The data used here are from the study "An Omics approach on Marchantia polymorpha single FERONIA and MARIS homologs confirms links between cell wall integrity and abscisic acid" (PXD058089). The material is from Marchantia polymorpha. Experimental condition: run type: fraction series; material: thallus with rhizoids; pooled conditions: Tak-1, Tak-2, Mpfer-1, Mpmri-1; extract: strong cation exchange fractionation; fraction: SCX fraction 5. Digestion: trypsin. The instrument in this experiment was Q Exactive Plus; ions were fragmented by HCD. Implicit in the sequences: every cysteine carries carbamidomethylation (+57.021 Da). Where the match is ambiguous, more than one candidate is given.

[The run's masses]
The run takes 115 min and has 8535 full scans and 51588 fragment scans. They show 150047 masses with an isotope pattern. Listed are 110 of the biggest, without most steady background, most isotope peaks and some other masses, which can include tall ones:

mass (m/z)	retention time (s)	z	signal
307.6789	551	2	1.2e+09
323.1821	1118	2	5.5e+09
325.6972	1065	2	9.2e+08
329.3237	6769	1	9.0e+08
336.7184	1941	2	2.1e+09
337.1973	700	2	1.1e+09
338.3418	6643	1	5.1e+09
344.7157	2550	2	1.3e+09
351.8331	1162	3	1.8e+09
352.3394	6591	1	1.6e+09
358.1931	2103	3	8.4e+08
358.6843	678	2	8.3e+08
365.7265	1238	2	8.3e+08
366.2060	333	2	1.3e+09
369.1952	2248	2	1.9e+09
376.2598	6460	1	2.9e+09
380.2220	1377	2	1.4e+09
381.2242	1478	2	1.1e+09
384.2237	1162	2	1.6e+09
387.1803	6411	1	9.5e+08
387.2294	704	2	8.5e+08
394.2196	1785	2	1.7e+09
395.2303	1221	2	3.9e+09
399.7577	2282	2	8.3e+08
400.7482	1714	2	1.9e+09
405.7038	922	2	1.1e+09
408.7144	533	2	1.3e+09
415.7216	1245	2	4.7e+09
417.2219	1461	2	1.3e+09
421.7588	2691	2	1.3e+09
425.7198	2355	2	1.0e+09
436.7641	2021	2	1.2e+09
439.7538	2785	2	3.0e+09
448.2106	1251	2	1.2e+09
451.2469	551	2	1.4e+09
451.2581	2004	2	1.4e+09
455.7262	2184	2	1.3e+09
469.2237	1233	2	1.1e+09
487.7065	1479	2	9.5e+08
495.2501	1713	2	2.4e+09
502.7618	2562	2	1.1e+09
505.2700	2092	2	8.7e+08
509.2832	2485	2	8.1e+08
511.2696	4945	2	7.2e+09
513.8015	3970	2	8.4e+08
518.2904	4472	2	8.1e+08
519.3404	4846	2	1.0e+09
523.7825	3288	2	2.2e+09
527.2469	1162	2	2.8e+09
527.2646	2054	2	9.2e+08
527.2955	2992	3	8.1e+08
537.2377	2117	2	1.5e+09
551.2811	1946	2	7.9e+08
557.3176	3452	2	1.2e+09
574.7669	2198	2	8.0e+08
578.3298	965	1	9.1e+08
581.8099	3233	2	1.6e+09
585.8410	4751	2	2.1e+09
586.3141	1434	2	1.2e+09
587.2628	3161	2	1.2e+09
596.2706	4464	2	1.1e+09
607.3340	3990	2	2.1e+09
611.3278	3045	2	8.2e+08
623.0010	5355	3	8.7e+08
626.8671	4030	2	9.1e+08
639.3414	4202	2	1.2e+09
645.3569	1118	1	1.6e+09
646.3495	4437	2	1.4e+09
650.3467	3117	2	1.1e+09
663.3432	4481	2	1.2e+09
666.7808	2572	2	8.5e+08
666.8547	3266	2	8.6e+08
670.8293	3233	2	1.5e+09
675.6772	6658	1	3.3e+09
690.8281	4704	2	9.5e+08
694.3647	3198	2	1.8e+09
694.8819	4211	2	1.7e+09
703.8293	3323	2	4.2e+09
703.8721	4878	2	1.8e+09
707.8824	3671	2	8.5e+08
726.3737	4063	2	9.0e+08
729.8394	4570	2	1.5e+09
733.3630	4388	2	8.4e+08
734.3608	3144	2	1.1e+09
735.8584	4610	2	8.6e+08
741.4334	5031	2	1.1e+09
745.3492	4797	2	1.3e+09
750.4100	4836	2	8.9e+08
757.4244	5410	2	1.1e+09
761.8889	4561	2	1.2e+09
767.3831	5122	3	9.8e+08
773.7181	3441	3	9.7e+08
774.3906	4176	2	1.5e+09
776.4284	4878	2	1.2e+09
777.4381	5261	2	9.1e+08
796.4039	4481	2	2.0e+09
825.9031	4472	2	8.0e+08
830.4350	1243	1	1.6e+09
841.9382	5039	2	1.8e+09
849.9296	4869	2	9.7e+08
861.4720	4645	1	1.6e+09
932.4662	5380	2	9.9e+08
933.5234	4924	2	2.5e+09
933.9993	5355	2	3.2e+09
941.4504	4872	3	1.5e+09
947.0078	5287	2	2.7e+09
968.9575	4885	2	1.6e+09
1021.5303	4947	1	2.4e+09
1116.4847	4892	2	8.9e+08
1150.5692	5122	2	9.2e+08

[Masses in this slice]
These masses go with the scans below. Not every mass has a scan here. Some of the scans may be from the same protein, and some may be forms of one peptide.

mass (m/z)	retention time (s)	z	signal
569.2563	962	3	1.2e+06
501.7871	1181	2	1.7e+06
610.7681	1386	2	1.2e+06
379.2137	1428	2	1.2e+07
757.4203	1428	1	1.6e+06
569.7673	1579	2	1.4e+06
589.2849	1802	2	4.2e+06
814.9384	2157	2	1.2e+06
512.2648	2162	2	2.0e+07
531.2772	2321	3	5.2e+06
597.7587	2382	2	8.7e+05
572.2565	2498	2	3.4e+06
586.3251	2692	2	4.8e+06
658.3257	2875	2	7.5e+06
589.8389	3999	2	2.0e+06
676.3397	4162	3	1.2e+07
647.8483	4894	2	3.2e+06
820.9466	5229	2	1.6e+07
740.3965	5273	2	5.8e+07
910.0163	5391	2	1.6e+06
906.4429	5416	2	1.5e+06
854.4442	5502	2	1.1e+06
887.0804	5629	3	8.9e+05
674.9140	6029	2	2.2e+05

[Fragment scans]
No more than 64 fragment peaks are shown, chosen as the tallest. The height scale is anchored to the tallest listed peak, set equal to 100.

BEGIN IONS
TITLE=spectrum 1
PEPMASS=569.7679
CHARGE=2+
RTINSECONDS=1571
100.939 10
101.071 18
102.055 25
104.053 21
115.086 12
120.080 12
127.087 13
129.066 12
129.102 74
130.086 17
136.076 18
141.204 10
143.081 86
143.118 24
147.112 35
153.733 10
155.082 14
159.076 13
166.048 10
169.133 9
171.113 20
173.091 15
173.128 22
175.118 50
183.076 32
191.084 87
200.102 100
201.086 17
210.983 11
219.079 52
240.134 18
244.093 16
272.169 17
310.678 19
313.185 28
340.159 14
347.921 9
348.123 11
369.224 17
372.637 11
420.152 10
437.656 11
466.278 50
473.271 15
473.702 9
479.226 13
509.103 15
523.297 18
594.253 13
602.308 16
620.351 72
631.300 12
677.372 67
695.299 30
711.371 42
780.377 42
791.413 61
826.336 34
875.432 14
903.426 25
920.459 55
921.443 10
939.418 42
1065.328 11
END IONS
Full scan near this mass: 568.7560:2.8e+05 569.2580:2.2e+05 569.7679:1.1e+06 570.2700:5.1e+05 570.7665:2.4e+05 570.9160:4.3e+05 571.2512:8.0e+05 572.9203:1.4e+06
Peptide: SMENGPGPPPR
ID confidence: 99%
Assignments: 175.118 (y1 +R), 272.169 (y2 +P), 369.224 (y3 +P), 466.278 (y4 +P), 523.297 (y5 +G), 620.351 (y6 +P), 310.678 (y6^2+), 677.372 (y7 +G), 791.413 (y8 +N), 920.459 (y9 +E), 219.079 (b2 +SM), 348.123 (b3 +E), 903.426 (y9-NH3), 191.084 (a2), 102.055 (immonium E), 104.053 (immonium M)

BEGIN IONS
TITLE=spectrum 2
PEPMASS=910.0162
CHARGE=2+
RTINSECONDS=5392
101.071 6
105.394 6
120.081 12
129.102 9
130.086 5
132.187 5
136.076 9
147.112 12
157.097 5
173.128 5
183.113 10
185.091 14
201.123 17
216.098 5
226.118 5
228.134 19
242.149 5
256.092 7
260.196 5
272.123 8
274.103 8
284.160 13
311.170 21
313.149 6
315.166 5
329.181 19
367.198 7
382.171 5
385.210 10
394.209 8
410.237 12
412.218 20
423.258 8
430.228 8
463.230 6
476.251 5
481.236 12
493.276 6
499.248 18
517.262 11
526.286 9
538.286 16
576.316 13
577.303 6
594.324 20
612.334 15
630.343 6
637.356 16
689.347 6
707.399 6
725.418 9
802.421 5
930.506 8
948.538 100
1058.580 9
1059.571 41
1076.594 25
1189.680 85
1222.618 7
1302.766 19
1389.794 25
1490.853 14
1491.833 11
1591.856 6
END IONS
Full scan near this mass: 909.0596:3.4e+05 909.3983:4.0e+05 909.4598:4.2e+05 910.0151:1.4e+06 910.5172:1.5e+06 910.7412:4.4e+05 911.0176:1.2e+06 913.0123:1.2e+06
Peptide: GAVTTSIIQPTIVDYLK
ID confidence: 99%
Assignments: 147.112 (y1 +K), 260.196 (y2 +L), 423.258 (y3 +Y), 538.286 (y4 +D), 637.356 (y5 +V), 948.538 (y8 +PTI), 1076.594 (y9 +Q), 1189.680 (y10 +I), 1302.766 (y11 +I), 1389.794 (y12 +S), 1490.853 (y13 +T), 228.134 (b3 +GAV), 329.181 (b4 +T), 430.228 (b5 +T), 517.262 (b6 +S), 630.343 (b7 +I), 129.102 (y1-H2O), 130.086 (y1-NH3), 1058.580 (y9-H2O), 1059.571 (y9-NH3), 311.170 (b4-H2O), 412.218 (b5-H2O), 499.248 (b6-H2O), 612.334 (b7-H2O), 725.418 (b8-H2O), 101.071 (a2), 173.128 (VT-CO internal), 183.113 (VT-H2O internal), 201.123 (VT internal), 226.118 (QP internal), 242.149 (IQ internal), 526.286 (PTIVD internal), 689.347 (PTIVDY internal), 136.076 (immonium Y)

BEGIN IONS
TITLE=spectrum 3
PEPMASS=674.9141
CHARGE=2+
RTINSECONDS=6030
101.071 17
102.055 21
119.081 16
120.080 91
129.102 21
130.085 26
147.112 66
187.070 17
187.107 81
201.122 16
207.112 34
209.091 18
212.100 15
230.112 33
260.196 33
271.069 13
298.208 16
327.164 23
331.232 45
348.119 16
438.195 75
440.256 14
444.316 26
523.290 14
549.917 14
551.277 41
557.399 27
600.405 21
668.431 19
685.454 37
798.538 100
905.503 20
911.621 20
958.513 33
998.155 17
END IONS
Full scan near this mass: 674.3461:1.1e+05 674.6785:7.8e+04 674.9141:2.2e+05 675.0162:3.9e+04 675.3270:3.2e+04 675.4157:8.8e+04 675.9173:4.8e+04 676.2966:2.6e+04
Peptide: (pyro)-QPTQLLQLLALK
ID confidence: 99%
Assignments: 147.112 (y1 +K), 260.196 (y2 +L), 331.232 (y3 +A), 444.316 (y4 +L), 557.399 (y5 +L), 685.454 (y6 +Q), 798.538 (y7 +L), 911.621 (y8 +L), 209.091 (b2 +(pyro)-QP), 438.195 (b4 +TQ), 551.277 (b5 +L), 905.503 (b8 +LQL), 129.102 (y1-H2O), 130.085 (y1-NH3), 668.431 (y6-NH3), 212.100 (TQ-H2O internal), 230.112 (TQ internal), 298.208 (LLA internal), 327.164 (PTQ internal), 101.071 (immonium Q)

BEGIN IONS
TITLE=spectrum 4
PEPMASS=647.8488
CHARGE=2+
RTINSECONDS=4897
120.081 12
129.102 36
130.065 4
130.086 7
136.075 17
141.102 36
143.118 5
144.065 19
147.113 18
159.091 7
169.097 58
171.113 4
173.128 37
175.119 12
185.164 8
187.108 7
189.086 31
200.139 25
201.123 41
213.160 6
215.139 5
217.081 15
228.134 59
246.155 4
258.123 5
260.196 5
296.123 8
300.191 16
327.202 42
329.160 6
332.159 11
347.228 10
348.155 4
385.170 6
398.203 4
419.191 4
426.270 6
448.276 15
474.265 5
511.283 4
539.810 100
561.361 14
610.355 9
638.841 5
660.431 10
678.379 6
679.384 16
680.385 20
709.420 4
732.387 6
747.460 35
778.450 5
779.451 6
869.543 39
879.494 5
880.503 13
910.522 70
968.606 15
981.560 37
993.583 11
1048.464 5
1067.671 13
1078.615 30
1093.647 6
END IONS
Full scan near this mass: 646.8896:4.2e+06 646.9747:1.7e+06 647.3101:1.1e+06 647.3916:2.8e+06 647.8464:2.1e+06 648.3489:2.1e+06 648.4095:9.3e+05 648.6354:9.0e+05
Peptide: DTPAYSVLTSLK
ID confidence: 99%
Assignments: 147.113 (y1 +K), 260.196 (y2 +L), 347.228 (y3 +S), 448.276 (y4 +T), 561.361 (y5 +L), 660.431 (y6 +V), 747.460 (y7 +S), 910.522 (y8 +Y), 981.560 (y9 +A), 1078.615 (y10 +P), 539.810 (y10^2+), 217.081 (b2 +DT), 385.170 (b4 +PA), 129.102 (y1-H2O), 130.086 (y1-NH3), 296.123 (b3-H2O), 189.086 (a2), 638.841 (prec-H2O^2+), 300.191 (SVL internal), 332.159 (PAY internal), 419.191 (PAYS internal), 136.075 (immonium Y)

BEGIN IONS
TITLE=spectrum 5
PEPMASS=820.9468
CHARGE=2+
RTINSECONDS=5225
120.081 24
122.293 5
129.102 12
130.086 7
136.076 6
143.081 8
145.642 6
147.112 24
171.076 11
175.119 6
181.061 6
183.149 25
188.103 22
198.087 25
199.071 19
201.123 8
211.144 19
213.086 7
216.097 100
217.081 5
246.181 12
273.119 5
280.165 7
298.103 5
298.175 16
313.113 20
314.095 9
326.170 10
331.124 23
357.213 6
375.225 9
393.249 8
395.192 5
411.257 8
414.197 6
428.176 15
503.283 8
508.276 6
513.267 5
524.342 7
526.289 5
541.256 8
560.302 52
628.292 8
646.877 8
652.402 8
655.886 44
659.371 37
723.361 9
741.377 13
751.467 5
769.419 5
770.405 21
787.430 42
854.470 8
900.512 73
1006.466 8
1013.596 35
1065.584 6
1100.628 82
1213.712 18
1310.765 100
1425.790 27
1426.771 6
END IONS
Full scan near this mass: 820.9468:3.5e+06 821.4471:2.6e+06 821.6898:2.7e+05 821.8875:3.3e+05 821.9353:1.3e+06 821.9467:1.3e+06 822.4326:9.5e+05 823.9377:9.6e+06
Peptide: NTDPLSLLQVGQEVK
ID confidence: 99%
Assignments: 147.112 (y1 +K), 246.181 (y2 +V), 375.225 (y3 +E), 503.283 (y4 +Q), 560.302 (y5 +G), 659.371 (y6 +V), 787.430 (y7 +Q), 900.512 (y8 +L), 1013.596 (y9 +L), 1100.628 (y10 +S), 1213.712 (y11 +L), 1310.765 (y12 +P), 655.886 (y12^2+), 1425.790 (y13 +D), 216.097 (b2 +NT), 331.124 (b3 +D), 428.176 (b4 +P), 541.256 (b5 +L), 628.292 (b6 +S), 741.377 (b7 +L), 129.102 (y1-H2O), 130.086 (y1-NH3), 357.213 (y3-H2O), 769.419 (y7-H2O), 770.405 (y7-NH3), 646.877 (y12-H2O^2+), 198.087 (b2-H2O), 199.071 (b2-NH3), 313.113 (b3-H2O), 314.095 (b3-NH3), 723.361 (b7-H2O), 188.103 (a2), 513.267 (a5), 183.149 (PL-CO internal), 201.123 (LS internal), 211.144 (PL internal), 213.086 (DP internal), 217.081 (TD internal), 280.165 (PLS-H2O internal), 298.175 (PLS internal), 326.170 (DPL internal), 411.257 (PLSL internal), 414.197 (VGQE internal), 524.342 (PLSLL internal), 652.402 (PLSLLQ internal)

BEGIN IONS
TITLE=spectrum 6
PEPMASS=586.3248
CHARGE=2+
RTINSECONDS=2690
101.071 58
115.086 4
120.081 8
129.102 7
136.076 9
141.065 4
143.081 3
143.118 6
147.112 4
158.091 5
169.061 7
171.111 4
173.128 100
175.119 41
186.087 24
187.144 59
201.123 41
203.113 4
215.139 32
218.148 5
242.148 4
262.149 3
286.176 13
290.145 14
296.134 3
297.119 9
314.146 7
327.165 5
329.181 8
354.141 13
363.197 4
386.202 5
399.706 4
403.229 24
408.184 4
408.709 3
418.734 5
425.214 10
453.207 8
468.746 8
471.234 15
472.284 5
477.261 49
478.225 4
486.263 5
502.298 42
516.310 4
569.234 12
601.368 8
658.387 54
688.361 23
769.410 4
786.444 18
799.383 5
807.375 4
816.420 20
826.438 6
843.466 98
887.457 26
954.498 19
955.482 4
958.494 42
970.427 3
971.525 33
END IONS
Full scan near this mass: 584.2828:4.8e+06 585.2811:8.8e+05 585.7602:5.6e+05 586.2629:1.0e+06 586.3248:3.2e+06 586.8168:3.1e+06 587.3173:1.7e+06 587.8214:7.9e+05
Peptide: SLQGQGVVIDR
ID confidence: 99%
Assignments: 175.119 (y1 +R), 290.145 (y2 +D), 403.229 (y3 +I), 502.298 (y4 +V), 601.368 (y5 +V), 658.387 (y6 +G), 786.444 (y7 +Q), 843.466 (y8 +G), 971.525 (y9 +Q), 486.263 (y9^2+), 201.123 (b2 +SL), 329.181 (b3 +Q), 386.202 (b4 +G), 158.091 (y1-NH3), 826.438 (y8-NH3), 954.498 (y9-NH3), 477.261 (y9-H2O^2+), 173.128 (a2), 186.087 (QG internal), 242.148 (LQ internal), 314.146 (QGQ internal), 101.071 (immonium Q)
Likely interfering peptide: TLAAQGDEIVR/2 at m/z 586.82, with 215.139 (b2), 286.176 (b3), 516.310 (y4), 688.361 (y6), 816.420 (y7), 887.457 (y8), 958.494 (y9)

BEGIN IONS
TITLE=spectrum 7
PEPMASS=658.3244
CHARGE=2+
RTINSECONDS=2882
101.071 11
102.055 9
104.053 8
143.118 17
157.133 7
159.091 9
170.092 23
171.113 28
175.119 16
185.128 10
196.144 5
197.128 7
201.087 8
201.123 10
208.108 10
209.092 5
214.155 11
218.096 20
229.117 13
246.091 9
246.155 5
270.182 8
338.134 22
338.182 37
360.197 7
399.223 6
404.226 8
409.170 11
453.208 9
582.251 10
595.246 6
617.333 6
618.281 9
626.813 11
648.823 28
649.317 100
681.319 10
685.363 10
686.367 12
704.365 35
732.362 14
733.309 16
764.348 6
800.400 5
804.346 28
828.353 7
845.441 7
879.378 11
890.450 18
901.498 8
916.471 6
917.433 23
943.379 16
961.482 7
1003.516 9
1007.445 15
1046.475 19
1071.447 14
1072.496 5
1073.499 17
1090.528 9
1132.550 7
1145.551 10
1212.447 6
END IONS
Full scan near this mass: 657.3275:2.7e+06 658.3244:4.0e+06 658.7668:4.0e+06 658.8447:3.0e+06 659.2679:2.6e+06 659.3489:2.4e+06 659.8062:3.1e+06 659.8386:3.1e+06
Peptide: AVVELADEENAR
ID confidence: 90%
Assignments: 175.119 (y1 +R), 246.155 (y2 +A), 360.197 (y3 +N), 618.281 (y5 +EE), 733.309 (y6 +D), 804.346 (y7 +A), 917.433 (y8 +L), 1046.475 (y9 +E), 1145.551 (y10 +V), 171.113 (b2 +AV), 270.182 (b3 +V), 399.223 (b4 +E), 143.118 (a2), 649.317 (prec-H2O^2+), 102.055 (immonium E)
Likely interfering peptide: NMQDM(ox)VEDYR/2 at m/z 658.77, with 246.091 (b2), 338.182 (y2), 453.208 (y3), 582.251 (y4), 681.319 (y5), 828.353 (y6), 943.379 (y7), 1071.447 (y8)

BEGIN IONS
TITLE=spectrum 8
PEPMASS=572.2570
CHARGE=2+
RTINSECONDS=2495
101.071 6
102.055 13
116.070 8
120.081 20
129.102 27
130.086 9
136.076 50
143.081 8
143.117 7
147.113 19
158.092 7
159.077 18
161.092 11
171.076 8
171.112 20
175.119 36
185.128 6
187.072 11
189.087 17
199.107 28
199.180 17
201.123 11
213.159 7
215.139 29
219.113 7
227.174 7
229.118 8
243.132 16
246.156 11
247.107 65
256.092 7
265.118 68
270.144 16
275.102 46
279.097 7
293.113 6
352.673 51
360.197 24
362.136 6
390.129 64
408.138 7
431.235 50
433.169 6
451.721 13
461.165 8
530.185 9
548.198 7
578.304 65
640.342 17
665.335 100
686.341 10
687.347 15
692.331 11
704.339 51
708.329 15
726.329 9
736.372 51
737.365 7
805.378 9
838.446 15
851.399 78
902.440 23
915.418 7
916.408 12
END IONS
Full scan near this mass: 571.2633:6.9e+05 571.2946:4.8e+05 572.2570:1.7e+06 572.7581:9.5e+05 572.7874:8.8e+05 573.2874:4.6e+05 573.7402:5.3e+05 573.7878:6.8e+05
Peptide: EYDASFANAR
ID confidence: 99%
Assignments: 175.119 (y1 +R), 246.156 (y2 +A), 360.197 (y3 +N), 431.235 (y4 +A), 578.304 (y5 +F), 665.335 (y6 +S), 736.372 (y7 +A), 851.399 (y8 +D), 293.113 (b2 +EY), 408.138 (b3 +D), 158.092 (y1-NH3), 275.102 (b2-H2O), 390.129 (b3-H2O), 461.165 (b4-H2O), 548.198 (b5-H2O), 102.055 (a1), 265.118 (a2), 159.077 (AS internal), 187.072 (DA internal), 219.113 (FA internal), 279.097 (YD internal), 120.081 (immonium F), 136.076 (immonium Y)

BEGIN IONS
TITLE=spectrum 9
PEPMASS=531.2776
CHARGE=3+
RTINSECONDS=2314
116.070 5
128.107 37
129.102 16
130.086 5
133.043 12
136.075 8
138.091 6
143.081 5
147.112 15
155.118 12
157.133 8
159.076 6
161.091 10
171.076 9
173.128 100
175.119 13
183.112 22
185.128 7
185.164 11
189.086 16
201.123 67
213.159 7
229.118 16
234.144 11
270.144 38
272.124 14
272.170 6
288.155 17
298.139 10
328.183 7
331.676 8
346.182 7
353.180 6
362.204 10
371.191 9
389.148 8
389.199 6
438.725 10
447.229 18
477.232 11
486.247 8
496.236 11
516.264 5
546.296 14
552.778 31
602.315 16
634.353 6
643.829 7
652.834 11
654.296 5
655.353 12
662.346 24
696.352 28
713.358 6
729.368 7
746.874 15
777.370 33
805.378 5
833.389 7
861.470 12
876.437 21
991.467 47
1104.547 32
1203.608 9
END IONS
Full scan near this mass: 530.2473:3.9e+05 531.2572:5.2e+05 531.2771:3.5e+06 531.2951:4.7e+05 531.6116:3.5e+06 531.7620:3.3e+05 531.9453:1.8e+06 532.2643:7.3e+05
Peptide: VTSTVLDVDGKDQSK
ID confidence: 99%
Assignments: 147.112 (y1 +K), 234.144 (y2 +S), 362.204 (y3 +Q), 477.232 (y4 +D), 662.346 (y6 +GK), 331.676 (y6^2+), 777.370 (y7 +D), 876.437 (y8 +V), 438.725 (y8^2+), 991.467 (y9 +D), 496.236 (y9^2+), 1104.547 (y10 +L), 552.778 (y10^2+), 1203.608 (y11 +V), 602.315 (y11^2+), 652.834 (y12^2+ +T), 696.352 (y13^2+ +S), 746.874 (y14^2+ +T), 201.123 (b2 +VT), 288.155 (b3 +S), 389.199 (b4 +T), 129.102 (y1-H2O), 130.086 (y1-NH3), 643.829 (y12-H2O^2+), 183.112 (b2-H2O), 270.144 (b3-H2O), 371.191 (b4-H2O), 173.128 (a2), 161.091 (TS-CO internal), 171.076 (TS-H2O internal), 185.164 (VL-CO internal), 189.086 (TS internal), 213.159 (VL internal), 229.118 (LD internal), 272.124 (VDG internal), 328.183 (VLD internal)

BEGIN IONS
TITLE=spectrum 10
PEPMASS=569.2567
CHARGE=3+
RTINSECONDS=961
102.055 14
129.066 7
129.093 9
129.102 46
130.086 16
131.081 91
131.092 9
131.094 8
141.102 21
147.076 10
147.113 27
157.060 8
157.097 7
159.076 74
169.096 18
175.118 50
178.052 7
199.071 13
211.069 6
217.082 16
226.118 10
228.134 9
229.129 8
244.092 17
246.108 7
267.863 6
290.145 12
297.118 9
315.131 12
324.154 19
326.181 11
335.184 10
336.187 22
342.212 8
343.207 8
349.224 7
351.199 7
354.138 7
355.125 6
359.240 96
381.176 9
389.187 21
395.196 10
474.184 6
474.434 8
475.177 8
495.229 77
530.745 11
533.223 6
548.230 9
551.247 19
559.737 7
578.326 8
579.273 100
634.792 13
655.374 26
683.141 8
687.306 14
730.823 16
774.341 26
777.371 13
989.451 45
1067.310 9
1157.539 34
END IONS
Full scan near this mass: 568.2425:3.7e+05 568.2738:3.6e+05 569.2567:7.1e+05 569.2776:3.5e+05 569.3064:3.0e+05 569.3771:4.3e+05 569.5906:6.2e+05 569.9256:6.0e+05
Peptide: SASSSEPAPDTKEEDR
ID confidence: 99%
Assignments: 175.118 (y1 +R), 290.145 (y2 +D), 548.230 (y4 +EE), 777.371 (y6 +TK), 389.187 (y6^2+), 989.451 (y8 +PD), 495.229 (y8^2+), 530.745 (y9^2+ +A), 1157.539 (y10 +P), 579.273 (y10^2+), 687.306 (y12^2+ +SE), 730.823 (y13^2+ +S), 774.341 (y14^2+ +S), 159.076 (b2 +SA), 246.108 (b3 +S), 634.792 (y11-H2O^2+), 315.131 (b4-H2O), 131.081 (a2), 141.102 (PA-CO internal), 169.096 (PA internal), 199.071 (SE-H2O internal), 217.082 (SE internal), 381.176 (PAPD internal), 102.055 (immonium E)

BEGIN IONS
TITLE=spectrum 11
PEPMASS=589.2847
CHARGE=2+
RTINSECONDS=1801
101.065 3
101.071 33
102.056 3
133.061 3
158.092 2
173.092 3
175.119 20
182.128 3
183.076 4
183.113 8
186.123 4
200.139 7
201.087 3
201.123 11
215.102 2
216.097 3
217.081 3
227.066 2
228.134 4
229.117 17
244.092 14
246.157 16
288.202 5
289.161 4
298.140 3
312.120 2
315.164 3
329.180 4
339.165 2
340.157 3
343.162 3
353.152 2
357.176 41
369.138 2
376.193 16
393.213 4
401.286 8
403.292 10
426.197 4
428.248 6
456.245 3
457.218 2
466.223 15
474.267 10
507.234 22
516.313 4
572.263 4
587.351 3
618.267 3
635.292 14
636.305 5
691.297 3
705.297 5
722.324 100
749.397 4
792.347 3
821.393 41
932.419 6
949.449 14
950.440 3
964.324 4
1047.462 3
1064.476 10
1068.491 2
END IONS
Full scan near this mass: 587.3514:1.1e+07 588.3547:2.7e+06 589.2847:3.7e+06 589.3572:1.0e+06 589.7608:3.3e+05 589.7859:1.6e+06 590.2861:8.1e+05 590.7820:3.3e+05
Peptide: LDQVSQMSNR
ID confidence: 99%
Assignments: 175.119 (y1 +R), 289.161 (y2 +N), 376.193 (y3 +S), 507.234 (y4 +M), 635.292 (y5 +Q), 722.324 (y6 +S), 821.393 (y7 +V), 949.449 (y8 +Q), 1064.476 (y9 +D), 229.117 (b2 +LD), 357.176 (b3 +Q), 456.245 (b4 +V), 158.092 (y1-NH3), 618.267 (y5-NH3), 705.297 (y6-NH3), 353.152 (y6-NH3^2+), 932.419 (y8-NH3), 466.223 (y8-H2O^2+), 339.165 (b3-H2O), 201.123 (a2), 329.180 (a3), 428.248 (a4), 200.139 (QV-CO internal), 216.097 (SQ internal), 228.134 (QV internal), 244.092 (DQ internal), 315.164 (QVS internal), 343.162 (DQV internal), 101.071 (immonium Q)

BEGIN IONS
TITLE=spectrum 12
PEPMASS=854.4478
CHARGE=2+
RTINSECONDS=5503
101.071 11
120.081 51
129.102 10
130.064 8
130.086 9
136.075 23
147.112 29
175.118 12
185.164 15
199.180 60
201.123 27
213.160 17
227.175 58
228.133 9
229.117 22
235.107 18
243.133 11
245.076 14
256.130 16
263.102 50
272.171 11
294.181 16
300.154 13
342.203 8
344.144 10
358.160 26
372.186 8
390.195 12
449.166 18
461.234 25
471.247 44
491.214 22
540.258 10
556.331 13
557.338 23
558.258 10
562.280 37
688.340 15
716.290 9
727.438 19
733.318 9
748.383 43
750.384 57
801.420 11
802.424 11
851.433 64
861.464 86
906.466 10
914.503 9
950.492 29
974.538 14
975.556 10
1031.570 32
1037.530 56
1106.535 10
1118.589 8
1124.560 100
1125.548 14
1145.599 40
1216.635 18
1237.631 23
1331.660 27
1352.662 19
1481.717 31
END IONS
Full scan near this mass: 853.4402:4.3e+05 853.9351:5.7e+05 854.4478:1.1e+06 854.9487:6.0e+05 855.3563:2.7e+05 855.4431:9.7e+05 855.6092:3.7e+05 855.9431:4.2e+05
Peptide: LLEDLSSVTPMEVFK
ID confidence: 99%
Assignments: 147.112 (y1 +K), 294.181 (y2 +F), 750.384 (y6), 851.433 (y7 +T), 950.492 (y8 +V), 1037.530 (y9 +S), 1124.560 (y10 +S), 1237.631 (y11 +L), 1352.662 (y12 +D), 1481.717 (y13 +E), 227.175 (b2 +LL), 471.247 (b4 +ED), 129.102 (y1-H2O), 130.086 (y1-NH3), 199.180 (a2), 201.123 (LS internal), 229.117 (DL internal), 243.133 (LE internal), 245.076 (ED internal), 358.160 (LED internal), 120.081 (immonium F)

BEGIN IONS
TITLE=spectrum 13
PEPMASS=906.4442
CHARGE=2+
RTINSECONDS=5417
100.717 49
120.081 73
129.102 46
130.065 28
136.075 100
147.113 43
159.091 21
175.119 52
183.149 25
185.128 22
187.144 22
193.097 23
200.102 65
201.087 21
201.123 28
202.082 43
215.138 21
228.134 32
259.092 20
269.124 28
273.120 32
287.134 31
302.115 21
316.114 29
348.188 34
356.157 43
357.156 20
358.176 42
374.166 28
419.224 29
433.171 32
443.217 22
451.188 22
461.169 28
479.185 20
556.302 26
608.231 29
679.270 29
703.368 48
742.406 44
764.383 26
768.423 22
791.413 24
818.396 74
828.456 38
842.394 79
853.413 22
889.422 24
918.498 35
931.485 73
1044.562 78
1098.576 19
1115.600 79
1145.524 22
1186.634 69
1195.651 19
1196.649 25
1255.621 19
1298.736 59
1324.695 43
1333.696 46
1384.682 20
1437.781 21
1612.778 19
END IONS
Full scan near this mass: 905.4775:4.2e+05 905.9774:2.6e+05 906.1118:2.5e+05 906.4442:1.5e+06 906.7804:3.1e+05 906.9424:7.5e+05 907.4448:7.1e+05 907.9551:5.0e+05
Peptide: EEGYFAALLDGNLANSK
ID confidence: 99%
Assignments: 147.113 (y1 +K), 348.188 (y3 +NS), 419.224 (y4 +A), 703.368 (y7 +GNL), 818.396 (y8 +D), 931.485 (y9 +L), 1044.562 (y10 +L), 1115.600 (y11 +A), 1186.634 (y12 +A), 1333.696 (y13 +F), 259.092 (b2 +EE), 316.114 (b3 +G), 129.102 (y1-H2O), 1098.576 (y11-NH3), 461.169 (b4-H2O), 608.231 (b5-H2O), 679.270 (b6-H2O), 273.120 (ANS internal), 120.081 (immonium F), 136.075 (immonium Y)

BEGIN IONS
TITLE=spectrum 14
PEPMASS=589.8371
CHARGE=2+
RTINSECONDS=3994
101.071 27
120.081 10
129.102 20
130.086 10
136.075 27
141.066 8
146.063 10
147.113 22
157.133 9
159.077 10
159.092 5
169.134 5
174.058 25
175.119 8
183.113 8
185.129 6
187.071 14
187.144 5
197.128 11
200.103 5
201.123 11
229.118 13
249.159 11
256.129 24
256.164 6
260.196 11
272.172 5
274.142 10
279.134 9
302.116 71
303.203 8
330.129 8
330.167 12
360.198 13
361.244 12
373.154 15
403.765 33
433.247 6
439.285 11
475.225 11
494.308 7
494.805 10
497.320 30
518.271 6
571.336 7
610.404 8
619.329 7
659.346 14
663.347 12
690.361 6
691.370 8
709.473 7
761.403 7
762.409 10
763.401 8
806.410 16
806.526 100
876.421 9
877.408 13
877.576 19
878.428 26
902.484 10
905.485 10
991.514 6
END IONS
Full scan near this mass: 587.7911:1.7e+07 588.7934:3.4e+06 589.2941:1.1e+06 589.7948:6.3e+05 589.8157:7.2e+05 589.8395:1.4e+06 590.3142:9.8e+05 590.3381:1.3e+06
Peptide: (ac)-MQAPVLPKPR
ID confidence: 99%
Assignments: 175.119 (y1 +R), 272.172 (y2 +P), 497.320 (y4 +PK), 610.404 (y5 +L), 709.473 (y6 +V), 806.526 (y7 +P), 403.765 (y7^2+), 439.285 (y8^2+ +A), 174.058 (b1 +(ac)-M), 302.116 (b2 +Q), 373.154 (b3 +A), 494.805 (y9-NH3^2+), 761.403 (b7-H2O), 146.063 (a1), 101.071 (immonium Q)

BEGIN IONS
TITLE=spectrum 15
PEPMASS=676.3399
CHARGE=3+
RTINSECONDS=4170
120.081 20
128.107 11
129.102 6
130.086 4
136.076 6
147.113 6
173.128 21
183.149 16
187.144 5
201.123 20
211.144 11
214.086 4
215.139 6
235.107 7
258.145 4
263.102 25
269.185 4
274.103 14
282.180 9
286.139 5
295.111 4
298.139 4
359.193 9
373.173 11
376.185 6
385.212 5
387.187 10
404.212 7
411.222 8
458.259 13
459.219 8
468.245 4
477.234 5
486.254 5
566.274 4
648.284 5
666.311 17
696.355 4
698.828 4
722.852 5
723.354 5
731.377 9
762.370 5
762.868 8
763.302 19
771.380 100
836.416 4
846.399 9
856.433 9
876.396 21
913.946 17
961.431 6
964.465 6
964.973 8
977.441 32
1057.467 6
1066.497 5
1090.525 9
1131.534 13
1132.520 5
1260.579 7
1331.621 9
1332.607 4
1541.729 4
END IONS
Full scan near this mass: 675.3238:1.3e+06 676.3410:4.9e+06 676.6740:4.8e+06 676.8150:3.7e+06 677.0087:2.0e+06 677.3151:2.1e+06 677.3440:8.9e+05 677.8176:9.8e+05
Peptide: VTDGLPLAEGLDDGRDQQK
ID confidence: 99%
Assignments: 147.113 (y1 +K), 731.377 (y6), 846.399 (y7 +D), 961.431 (y8 +D), 1131.534 (y10 +GL), 566.274 (y10^2+), 1260.579 (y11 +E), 1331.621 (y12 +A), 666.311 (y12^2+), 722.852 (y13^2+ +L), 771.380 (y14^2+ +P), 856.433 (y16^2+ +GL), 913.946 (y17^2+ +D), 964.465 (y18^2+ +T), 201.123 (b2 +VT), 373.173 (b4 +DG), 486.254 (b5 +L), 129.102 (y1-H2O), 130.086 (y1-NH3), 258.145 (y2-NH3), 762.370 (y14-H2O^2+), 762.868 (y14-NH3^2+), 298.139 (b3-H2O), 468.245 (b5-H2O), 173.128 (a2), 458.259 (a5), 183.149 (LP-CO internal), 211.144 (LP internal), 274.103 (TDG internal), 282.180 (PLA internal), 286.139 (DGL internal), 387.187 (TDGL internal), 411.222 (PLAE internal), 723.354 (y13^2+ isotope), 964.973 (y18^2+ isotope)
Likely interfering peptide: FDITIDEDGAEK/2 at m/z 676.81, with 263.102 (b2), 376.185 (b3), 404.212 (y4), 477.234 (b4), 648.284 (y6), 876.396 (y8), 977.441 (y9), 1090.525 (y10)

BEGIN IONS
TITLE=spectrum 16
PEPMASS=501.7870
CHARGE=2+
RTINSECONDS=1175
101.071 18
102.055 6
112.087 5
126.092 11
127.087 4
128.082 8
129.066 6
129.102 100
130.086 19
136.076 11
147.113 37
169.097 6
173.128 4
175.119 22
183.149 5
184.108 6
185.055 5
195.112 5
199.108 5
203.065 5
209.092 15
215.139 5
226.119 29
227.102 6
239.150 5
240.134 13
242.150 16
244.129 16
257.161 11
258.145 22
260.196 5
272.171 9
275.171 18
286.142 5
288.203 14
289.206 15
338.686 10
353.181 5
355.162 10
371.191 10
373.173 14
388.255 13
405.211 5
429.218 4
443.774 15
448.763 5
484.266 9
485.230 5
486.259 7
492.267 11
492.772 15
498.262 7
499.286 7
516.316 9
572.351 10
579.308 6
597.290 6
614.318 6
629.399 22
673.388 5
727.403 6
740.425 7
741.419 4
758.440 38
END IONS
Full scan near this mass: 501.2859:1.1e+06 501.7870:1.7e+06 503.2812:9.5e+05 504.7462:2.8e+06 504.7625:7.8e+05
Peptide: DKELQIQK as its M+1 isotope
ID confidence: 99%
Assignments: 147.113 (y1 +K), 275.171 (y2 +Q), 388.255 (y3 +I), 516.316 (y4 +Q), 629.399 (y5 +L), 758.440 (y6 +E), 443.774 (y7^2+ +K), 244.129 (b2 +DK), 373.173 (b3 +E), 486.259 (b4 +L), 614.318 (b5 +Q), 727.403 (b6 +I), 129.102 (y1-H2O), 130.086 (y1-NH3), 257.161 (y2-H2O), 258.145 (y2-NH3), 499.286 (y4-NH3), 740.425 (y6-H2O), 741.419 (y6-NH3), 226.119 (b2-H2O), 227.102 (b2-NH3), 355.162 (b3-H2O), 597.290 (b5-NH3), 492.772 (prec-NH3^2+), 242.150 (LQ internal), 353.181 (ELQ-H2O internal), 371.191 (ELQ internal), 101.071 (immonium Q), 102.055 (immonium E)

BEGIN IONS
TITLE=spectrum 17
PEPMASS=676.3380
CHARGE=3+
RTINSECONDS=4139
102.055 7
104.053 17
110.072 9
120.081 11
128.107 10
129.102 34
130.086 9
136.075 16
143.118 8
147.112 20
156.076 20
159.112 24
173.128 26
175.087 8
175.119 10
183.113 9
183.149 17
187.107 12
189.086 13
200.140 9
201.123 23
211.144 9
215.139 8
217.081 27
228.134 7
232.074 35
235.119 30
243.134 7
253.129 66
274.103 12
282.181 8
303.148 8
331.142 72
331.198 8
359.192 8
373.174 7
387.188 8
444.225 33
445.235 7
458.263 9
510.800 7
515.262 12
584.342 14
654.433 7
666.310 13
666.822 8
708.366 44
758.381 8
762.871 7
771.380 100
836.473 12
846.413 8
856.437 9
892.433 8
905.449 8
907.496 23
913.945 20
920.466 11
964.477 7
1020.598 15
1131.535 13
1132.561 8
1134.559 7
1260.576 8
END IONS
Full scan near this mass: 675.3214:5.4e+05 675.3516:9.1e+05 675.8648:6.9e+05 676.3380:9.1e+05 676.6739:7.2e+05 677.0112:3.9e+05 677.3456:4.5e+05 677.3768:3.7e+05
Same precursor as scan 15. Shared peaks include that scan's y7, y10, y11, y12^2+, y14^2+, y16^2+, y17^2+ and y18^2+.
Peptide: VTDGLPLAEGLDDGRDQQK
ID confidence: 99%
Assignments: 147.112 (y1 +K), 846.413 (y7), 1131.535 (y10 +GLD), 1260.576 (y11 +E), 666.310 (y12^2+ +A), 771.380 (y14^2+ +PL), 856.437 (y16^2+ +GL), 913.945 (y17^2+ +D), 964.477 (y18^2+ +T), 201.123 (b2 +VT), 373.174 (b4 +DG), 129.102 (y1-H2O), 130.086 (y1-NH3), 762.871 (y14-NH3^2+), 183.113 (b2-H2O), 173.128 (a2), 274.103 (TDG internal), 282.181 (PLA internal), 387.188 (TDGL internal), 102.055 (immonium E)

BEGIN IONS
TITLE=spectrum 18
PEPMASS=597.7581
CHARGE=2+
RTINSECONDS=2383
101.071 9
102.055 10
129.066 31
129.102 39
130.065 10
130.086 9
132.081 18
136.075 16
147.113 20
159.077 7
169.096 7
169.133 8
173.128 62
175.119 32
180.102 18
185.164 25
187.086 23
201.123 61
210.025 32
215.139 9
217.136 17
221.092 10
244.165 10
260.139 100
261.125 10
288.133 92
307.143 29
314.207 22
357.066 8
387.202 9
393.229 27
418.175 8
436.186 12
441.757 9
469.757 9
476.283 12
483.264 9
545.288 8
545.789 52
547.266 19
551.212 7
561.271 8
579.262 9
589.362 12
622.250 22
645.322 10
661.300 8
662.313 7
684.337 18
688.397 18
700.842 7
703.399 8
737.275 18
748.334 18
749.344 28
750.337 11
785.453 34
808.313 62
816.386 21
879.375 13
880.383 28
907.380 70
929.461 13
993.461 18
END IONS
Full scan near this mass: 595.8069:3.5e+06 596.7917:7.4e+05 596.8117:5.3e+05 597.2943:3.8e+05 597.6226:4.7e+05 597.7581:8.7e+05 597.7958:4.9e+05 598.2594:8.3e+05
Peptide: TWVADADECK
ID confidence: 99%
Assignments: 147.113 (y1 +K), 307.143 (y2 +C), 436.186 (y3 +E), 551.212 (y4 +D), 622.250 (y5 +A), 737.275 (y6 +D), 808.313 (y7 +A), 907.380 (y8 +V), 288.133 (b2 +TW), 387.202 (b3 +V), 129.102 (y1-H2O), 130.086 (y1-NH3), 418.175 (y3-H2O), 260.139 (a2), 102.055 (immonium E)

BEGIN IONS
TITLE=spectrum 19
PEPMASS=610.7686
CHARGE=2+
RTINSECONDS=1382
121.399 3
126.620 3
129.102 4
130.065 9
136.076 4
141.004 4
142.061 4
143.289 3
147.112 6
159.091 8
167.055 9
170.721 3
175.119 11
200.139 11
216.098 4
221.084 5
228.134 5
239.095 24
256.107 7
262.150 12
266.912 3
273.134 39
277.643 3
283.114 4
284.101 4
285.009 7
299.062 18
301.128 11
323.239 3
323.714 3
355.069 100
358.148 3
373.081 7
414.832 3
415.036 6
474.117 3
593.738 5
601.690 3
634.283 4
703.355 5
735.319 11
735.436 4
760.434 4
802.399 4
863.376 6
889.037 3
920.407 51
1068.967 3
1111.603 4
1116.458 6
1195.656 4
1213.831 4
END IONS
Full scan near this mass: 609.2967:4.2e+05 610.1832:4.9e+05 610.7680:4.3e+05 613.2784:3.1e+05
Peptide: NWGQTEQDSR
ID confidence: 99%
Assignments: 175.119 (y1 +R), 262.150 (y2 +S), 634.283 (y5 +EQD), 735.319 (y6 +T), 863.376 (y7 +Q), 920.407 (y8 +G), 301.128 (b2 +NW), 358.148 (b3 +G), 283.114 (b2-H2O), 284.101 (b2-NH3), 273.134 (a2), 159.091 (immonium W)

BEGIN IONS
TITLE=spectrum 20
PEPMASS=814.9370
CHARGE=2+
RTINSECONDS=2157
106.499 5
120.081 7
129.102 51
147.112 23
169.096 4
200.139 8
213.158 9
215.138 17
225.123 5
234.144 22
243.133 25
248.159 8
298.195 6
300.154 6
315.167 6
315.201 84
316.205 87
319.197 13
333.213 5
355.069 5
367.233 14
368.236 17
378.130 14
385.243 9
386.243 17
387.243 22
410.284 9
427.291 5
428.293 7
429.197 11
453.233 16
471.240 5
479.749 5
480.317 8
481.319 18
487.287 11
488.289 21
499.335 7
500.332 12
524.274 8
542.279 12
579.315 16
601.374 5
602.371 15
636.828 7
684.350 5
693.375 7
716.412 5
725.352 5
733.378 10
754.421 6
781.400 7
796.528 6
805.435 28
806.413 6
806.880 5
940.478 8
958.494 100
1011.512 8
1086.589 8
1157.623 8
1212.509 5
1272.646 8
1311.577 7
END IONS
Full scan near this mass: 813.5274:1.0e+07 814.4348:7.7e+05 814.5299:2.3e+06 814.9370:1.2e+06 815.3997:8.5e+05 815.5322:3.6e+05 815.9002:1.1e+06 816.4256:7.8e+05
Peptide: ELLDAKPQGGQGTVSK as its M+1 isotope
ID confidence: 99%
Assignments: 147.112 (y1 +K), 234.144 (y2 +S), 333.213 (y3 +V), 733.378 (y8), 958.494 (y10 +PQ), 479.749 (y10^2+), 1086.589 (y11 +K), 1157.623 (y12 +A), 579.315 (y12^2+), 1272.646 (y13 +D), 636.828 (y13^2+), 693.375 (y14^2+ +L), 243.133 (b2 +EL), 471.240 (b4 +LD), 542.279 (b5 +A), 129.102 (y1-H2O), 315.201 (y3-H2O), 940.478 (y10-H2O), 225.123 (b2-H2O), 453.233 (b4-H2O), 524.274 (b5-H2O), 215.138 (a2), 805.435 (prec-H2O^2+), 200.139 (AK internal), 300.154 (LDA internal), 315.167 (DAK internal)

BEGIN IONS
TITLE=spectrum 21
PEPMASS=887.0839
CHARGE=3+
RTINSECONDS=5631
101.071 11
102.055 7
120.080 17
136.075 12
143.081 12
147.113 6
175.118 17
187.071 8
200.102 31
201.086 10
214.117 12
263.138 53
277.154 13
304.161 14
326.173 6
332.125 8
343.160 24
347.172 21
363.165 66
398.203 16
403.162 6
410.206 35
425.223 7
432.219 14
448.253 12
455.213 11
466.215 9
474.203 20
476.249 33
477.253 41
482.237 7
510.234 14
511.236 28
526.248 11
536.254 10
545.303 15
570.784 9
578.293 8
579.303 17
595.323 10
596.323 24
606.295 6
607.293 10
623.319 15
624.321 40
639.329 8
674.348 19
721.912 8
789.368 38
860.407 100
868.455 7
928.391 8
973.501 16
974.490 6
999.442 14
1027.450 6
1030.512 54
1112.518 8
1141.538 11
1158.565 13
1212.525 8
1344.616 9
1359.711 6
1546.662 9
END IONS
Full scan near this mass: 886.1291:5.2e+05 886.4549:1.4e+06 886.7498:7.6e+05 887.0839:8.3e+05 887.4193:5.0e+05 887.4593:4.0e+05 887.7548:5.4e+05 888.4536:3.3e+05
Peptide: AAAEMPVEEALSDGEQGIADELQER as its M+1 isotope
ID confidence: 99%
Assignments: 175.118 (y1 +R), 304.161 (y2 +E), 432.219 (y3 +Q), 545.303 (y4 +L), 674.348 (y5 +E), 789.368 (y6 +D), 860.407 (y7 +A), 973.501 (y8 +I), 1030.512 (y9 +G), 1158.565 (y10 +Q), 1344.616 (y12 +GE), 143.081 (b2 +AA), 214.117 (b3 +A), 343.160 (b4 +E), 474.203 (b5 +M), 928.391 (b9), 999.442 (b10 +A), 1112.518 (b11 +L), 1141.538 (y10-NH3), 570.784 (y10-H2O^2+), 332.125 (AEM internal), 403.162 (AAEM internal), 455.213 (PVEE internal), 526.248 (PVEEA internal), 639.329 (PVEEAL internal), 101.071 (immonium Q), 102.055 (immonium E)

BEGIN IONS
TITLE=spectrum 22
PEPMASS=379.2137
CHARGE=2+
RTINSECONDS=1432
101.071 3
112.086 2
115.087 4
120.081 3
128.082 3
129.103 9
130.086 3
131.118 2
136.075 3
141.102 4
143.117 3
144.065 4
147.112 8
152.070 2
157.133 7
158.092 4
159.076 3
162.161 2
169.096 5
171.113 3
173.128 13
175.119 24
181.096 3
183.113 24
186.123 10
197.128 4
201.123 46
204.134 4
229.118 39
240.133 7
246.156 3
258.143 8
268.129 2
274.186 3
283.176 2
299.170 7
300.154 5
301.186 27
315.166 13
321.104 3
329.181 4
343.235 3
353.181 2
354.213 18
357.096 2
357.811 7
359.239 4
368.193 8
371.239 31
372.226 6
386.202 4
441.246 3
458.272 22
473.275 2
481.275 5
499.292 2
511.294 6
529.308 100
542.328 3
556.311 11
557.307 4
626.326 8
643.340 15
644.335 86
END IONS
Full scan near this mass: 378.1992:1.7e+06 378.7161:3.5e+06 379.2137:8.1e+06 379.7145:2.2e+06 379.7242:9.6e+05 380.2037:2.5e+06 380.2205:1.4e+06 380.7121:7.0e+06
Peptide: LDASPVR
ID confidence: 99%
Assignments: 175.119 (y1 +R), 274.186 (y2 +V), 371.239 (y3 +P), 458.272 (y4 +S), 529.308 (y5 +A), 644.335 (y6 +D), 229.118 (b2 +LD), 300.154 (b3 +A), 158.092 (y1-NH3), 354.213 (y3-NH3), 441.246 (y4-NH3), 511.294 (y5-H2O), 626.326 (y6-H2O), 201.123 (a2), 159.076 (AS internal), 197.128 (PV internal), 112.086 (immonium R-NH3)

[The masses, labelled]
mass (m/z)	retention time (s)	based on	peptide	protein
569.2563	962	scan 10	SASSSEPAPDTKEEDR	Spatacsin C-terminal domain-containing protein (A0AAF6B538)
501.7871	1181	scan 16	DKELQIQK as its M+1 isotope	S1 motif domain-containing protein (A0A2R6XCJ2)
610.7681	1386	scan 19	NWGQTEQDSR	Spatacsin C-terminal domain-containing protein (A0AAF6B538)
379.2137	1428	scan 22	LDASPVR	S1 motif domain-containing protein (A0A2R6XCJ2)
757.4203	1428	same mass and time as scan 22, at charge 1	LDASPVR	S1 motif domain-containing protein (A0A2R6XCJ2)
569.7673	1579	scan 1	SMENGPGPPPR	Spatacsin C-terminal domain-containing protein (A0AAF6B538)
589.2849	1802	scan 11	LDQVSQMSNR	MpSEC22
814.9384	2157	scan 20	ELLDAKPQGGQGTVSK as its M+1 isotope	S1 motif domain-containing protein (A0A2R6XCJ2)
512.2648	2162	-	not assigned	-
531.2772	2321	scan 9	VTSTVLDVDGKDQSK	S1 motif domain-containing protein (A0A2R6XCJ2)
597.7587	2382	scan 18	TWVADADECK	Uncharacterized protein (A0A176WPN1)
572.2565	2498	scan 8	EYDASFANAR	Spatacsin C-terminal domain-containing protein (A0AAF6B538)
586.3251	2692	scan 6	SLQGQGVVIDR	Uncharacterized protein (A0A176WPN1)
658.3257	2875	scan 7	AVVELADEENAR	Uncharacterized protein (A0A176WPN1)
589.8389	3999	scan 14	(ac)-MQAPVLPKPR	Uncharacterized protein (A0A176WPN1)
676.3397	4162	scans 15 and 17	VTDGLPLAEGLDDGRDQQK	MpSEC22
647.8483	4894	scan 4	DTPAYSVLTSLK	Spatacsin C-terminal domain-containing protein (A0AAF6B538)
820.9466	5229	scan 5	NTDPLSLLQVGQEVK	S1 motif domain-containing protein (A0A2R6XCJ2)
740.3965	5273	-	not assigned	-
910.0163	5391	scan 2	GAVTTSIIQPTIVDYLK	Spatacsin C-terminal domain-containing protein (A0AAF6B538)
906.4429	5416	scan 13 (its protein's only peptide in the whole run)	EEGYFAALLDGNLANSK	NADH dehydrogenase [ubiquinone] 1 alpha subcomplex subunit 12 (A0A176VW72) (rests on one peptide)
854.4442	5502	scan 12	LLEDLSSVTPMEVFK	Spatacsin C-terminal domain-containing protein (A0AAF6B538)
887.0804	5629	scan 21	AAAEMPVEEALSDGEQGIADELQER as its M+1 isotope	S1 motif domain-containing protein (A0A2R6XCJ2)
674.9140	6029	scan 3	(pyro)-QPTQLLQLLALK	Spatacsin C-terminal domain-containing protein (A0AAF6B538)

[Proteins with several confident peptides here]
- Scans 1, 2, 3, 4, 8, 10, 12 and 19: 8 peptides of Spatacsin C-terminal domain-containing protein (Mp_4g01220, A0AAF6B538). These scans cover residues 284-293, 408-419, 427-442, 765-775, 1725-1734, 2953-2969, 2973-2987 and 3026-3037 of its 3496 residues.
- Scans 5, 9, 16, 20, 21 and 22: 6 peptides of S1 motif domain-containing protein (MARPO_0023s0130, A0A2R6XCJ2). These scans cover residues 131-138, 191-197, 315-330, 549-588 and 860-874 of its 1011 residues.
- Scans 6, 7, 14 and 18: 4 peptides of Uncharacterized protein (AXG93_763s1020, A0A176WPN1). These scans cover residues 1-10, 405-416, 489-499 and 538-547 of its 1154 residues.
- Scans 11, 15 and 17: 2 peptides of Secretion 22 (MpSEC22, A0A0H5BGA9). These scans cover residues 10-28 and 165-174 of its 220 residues.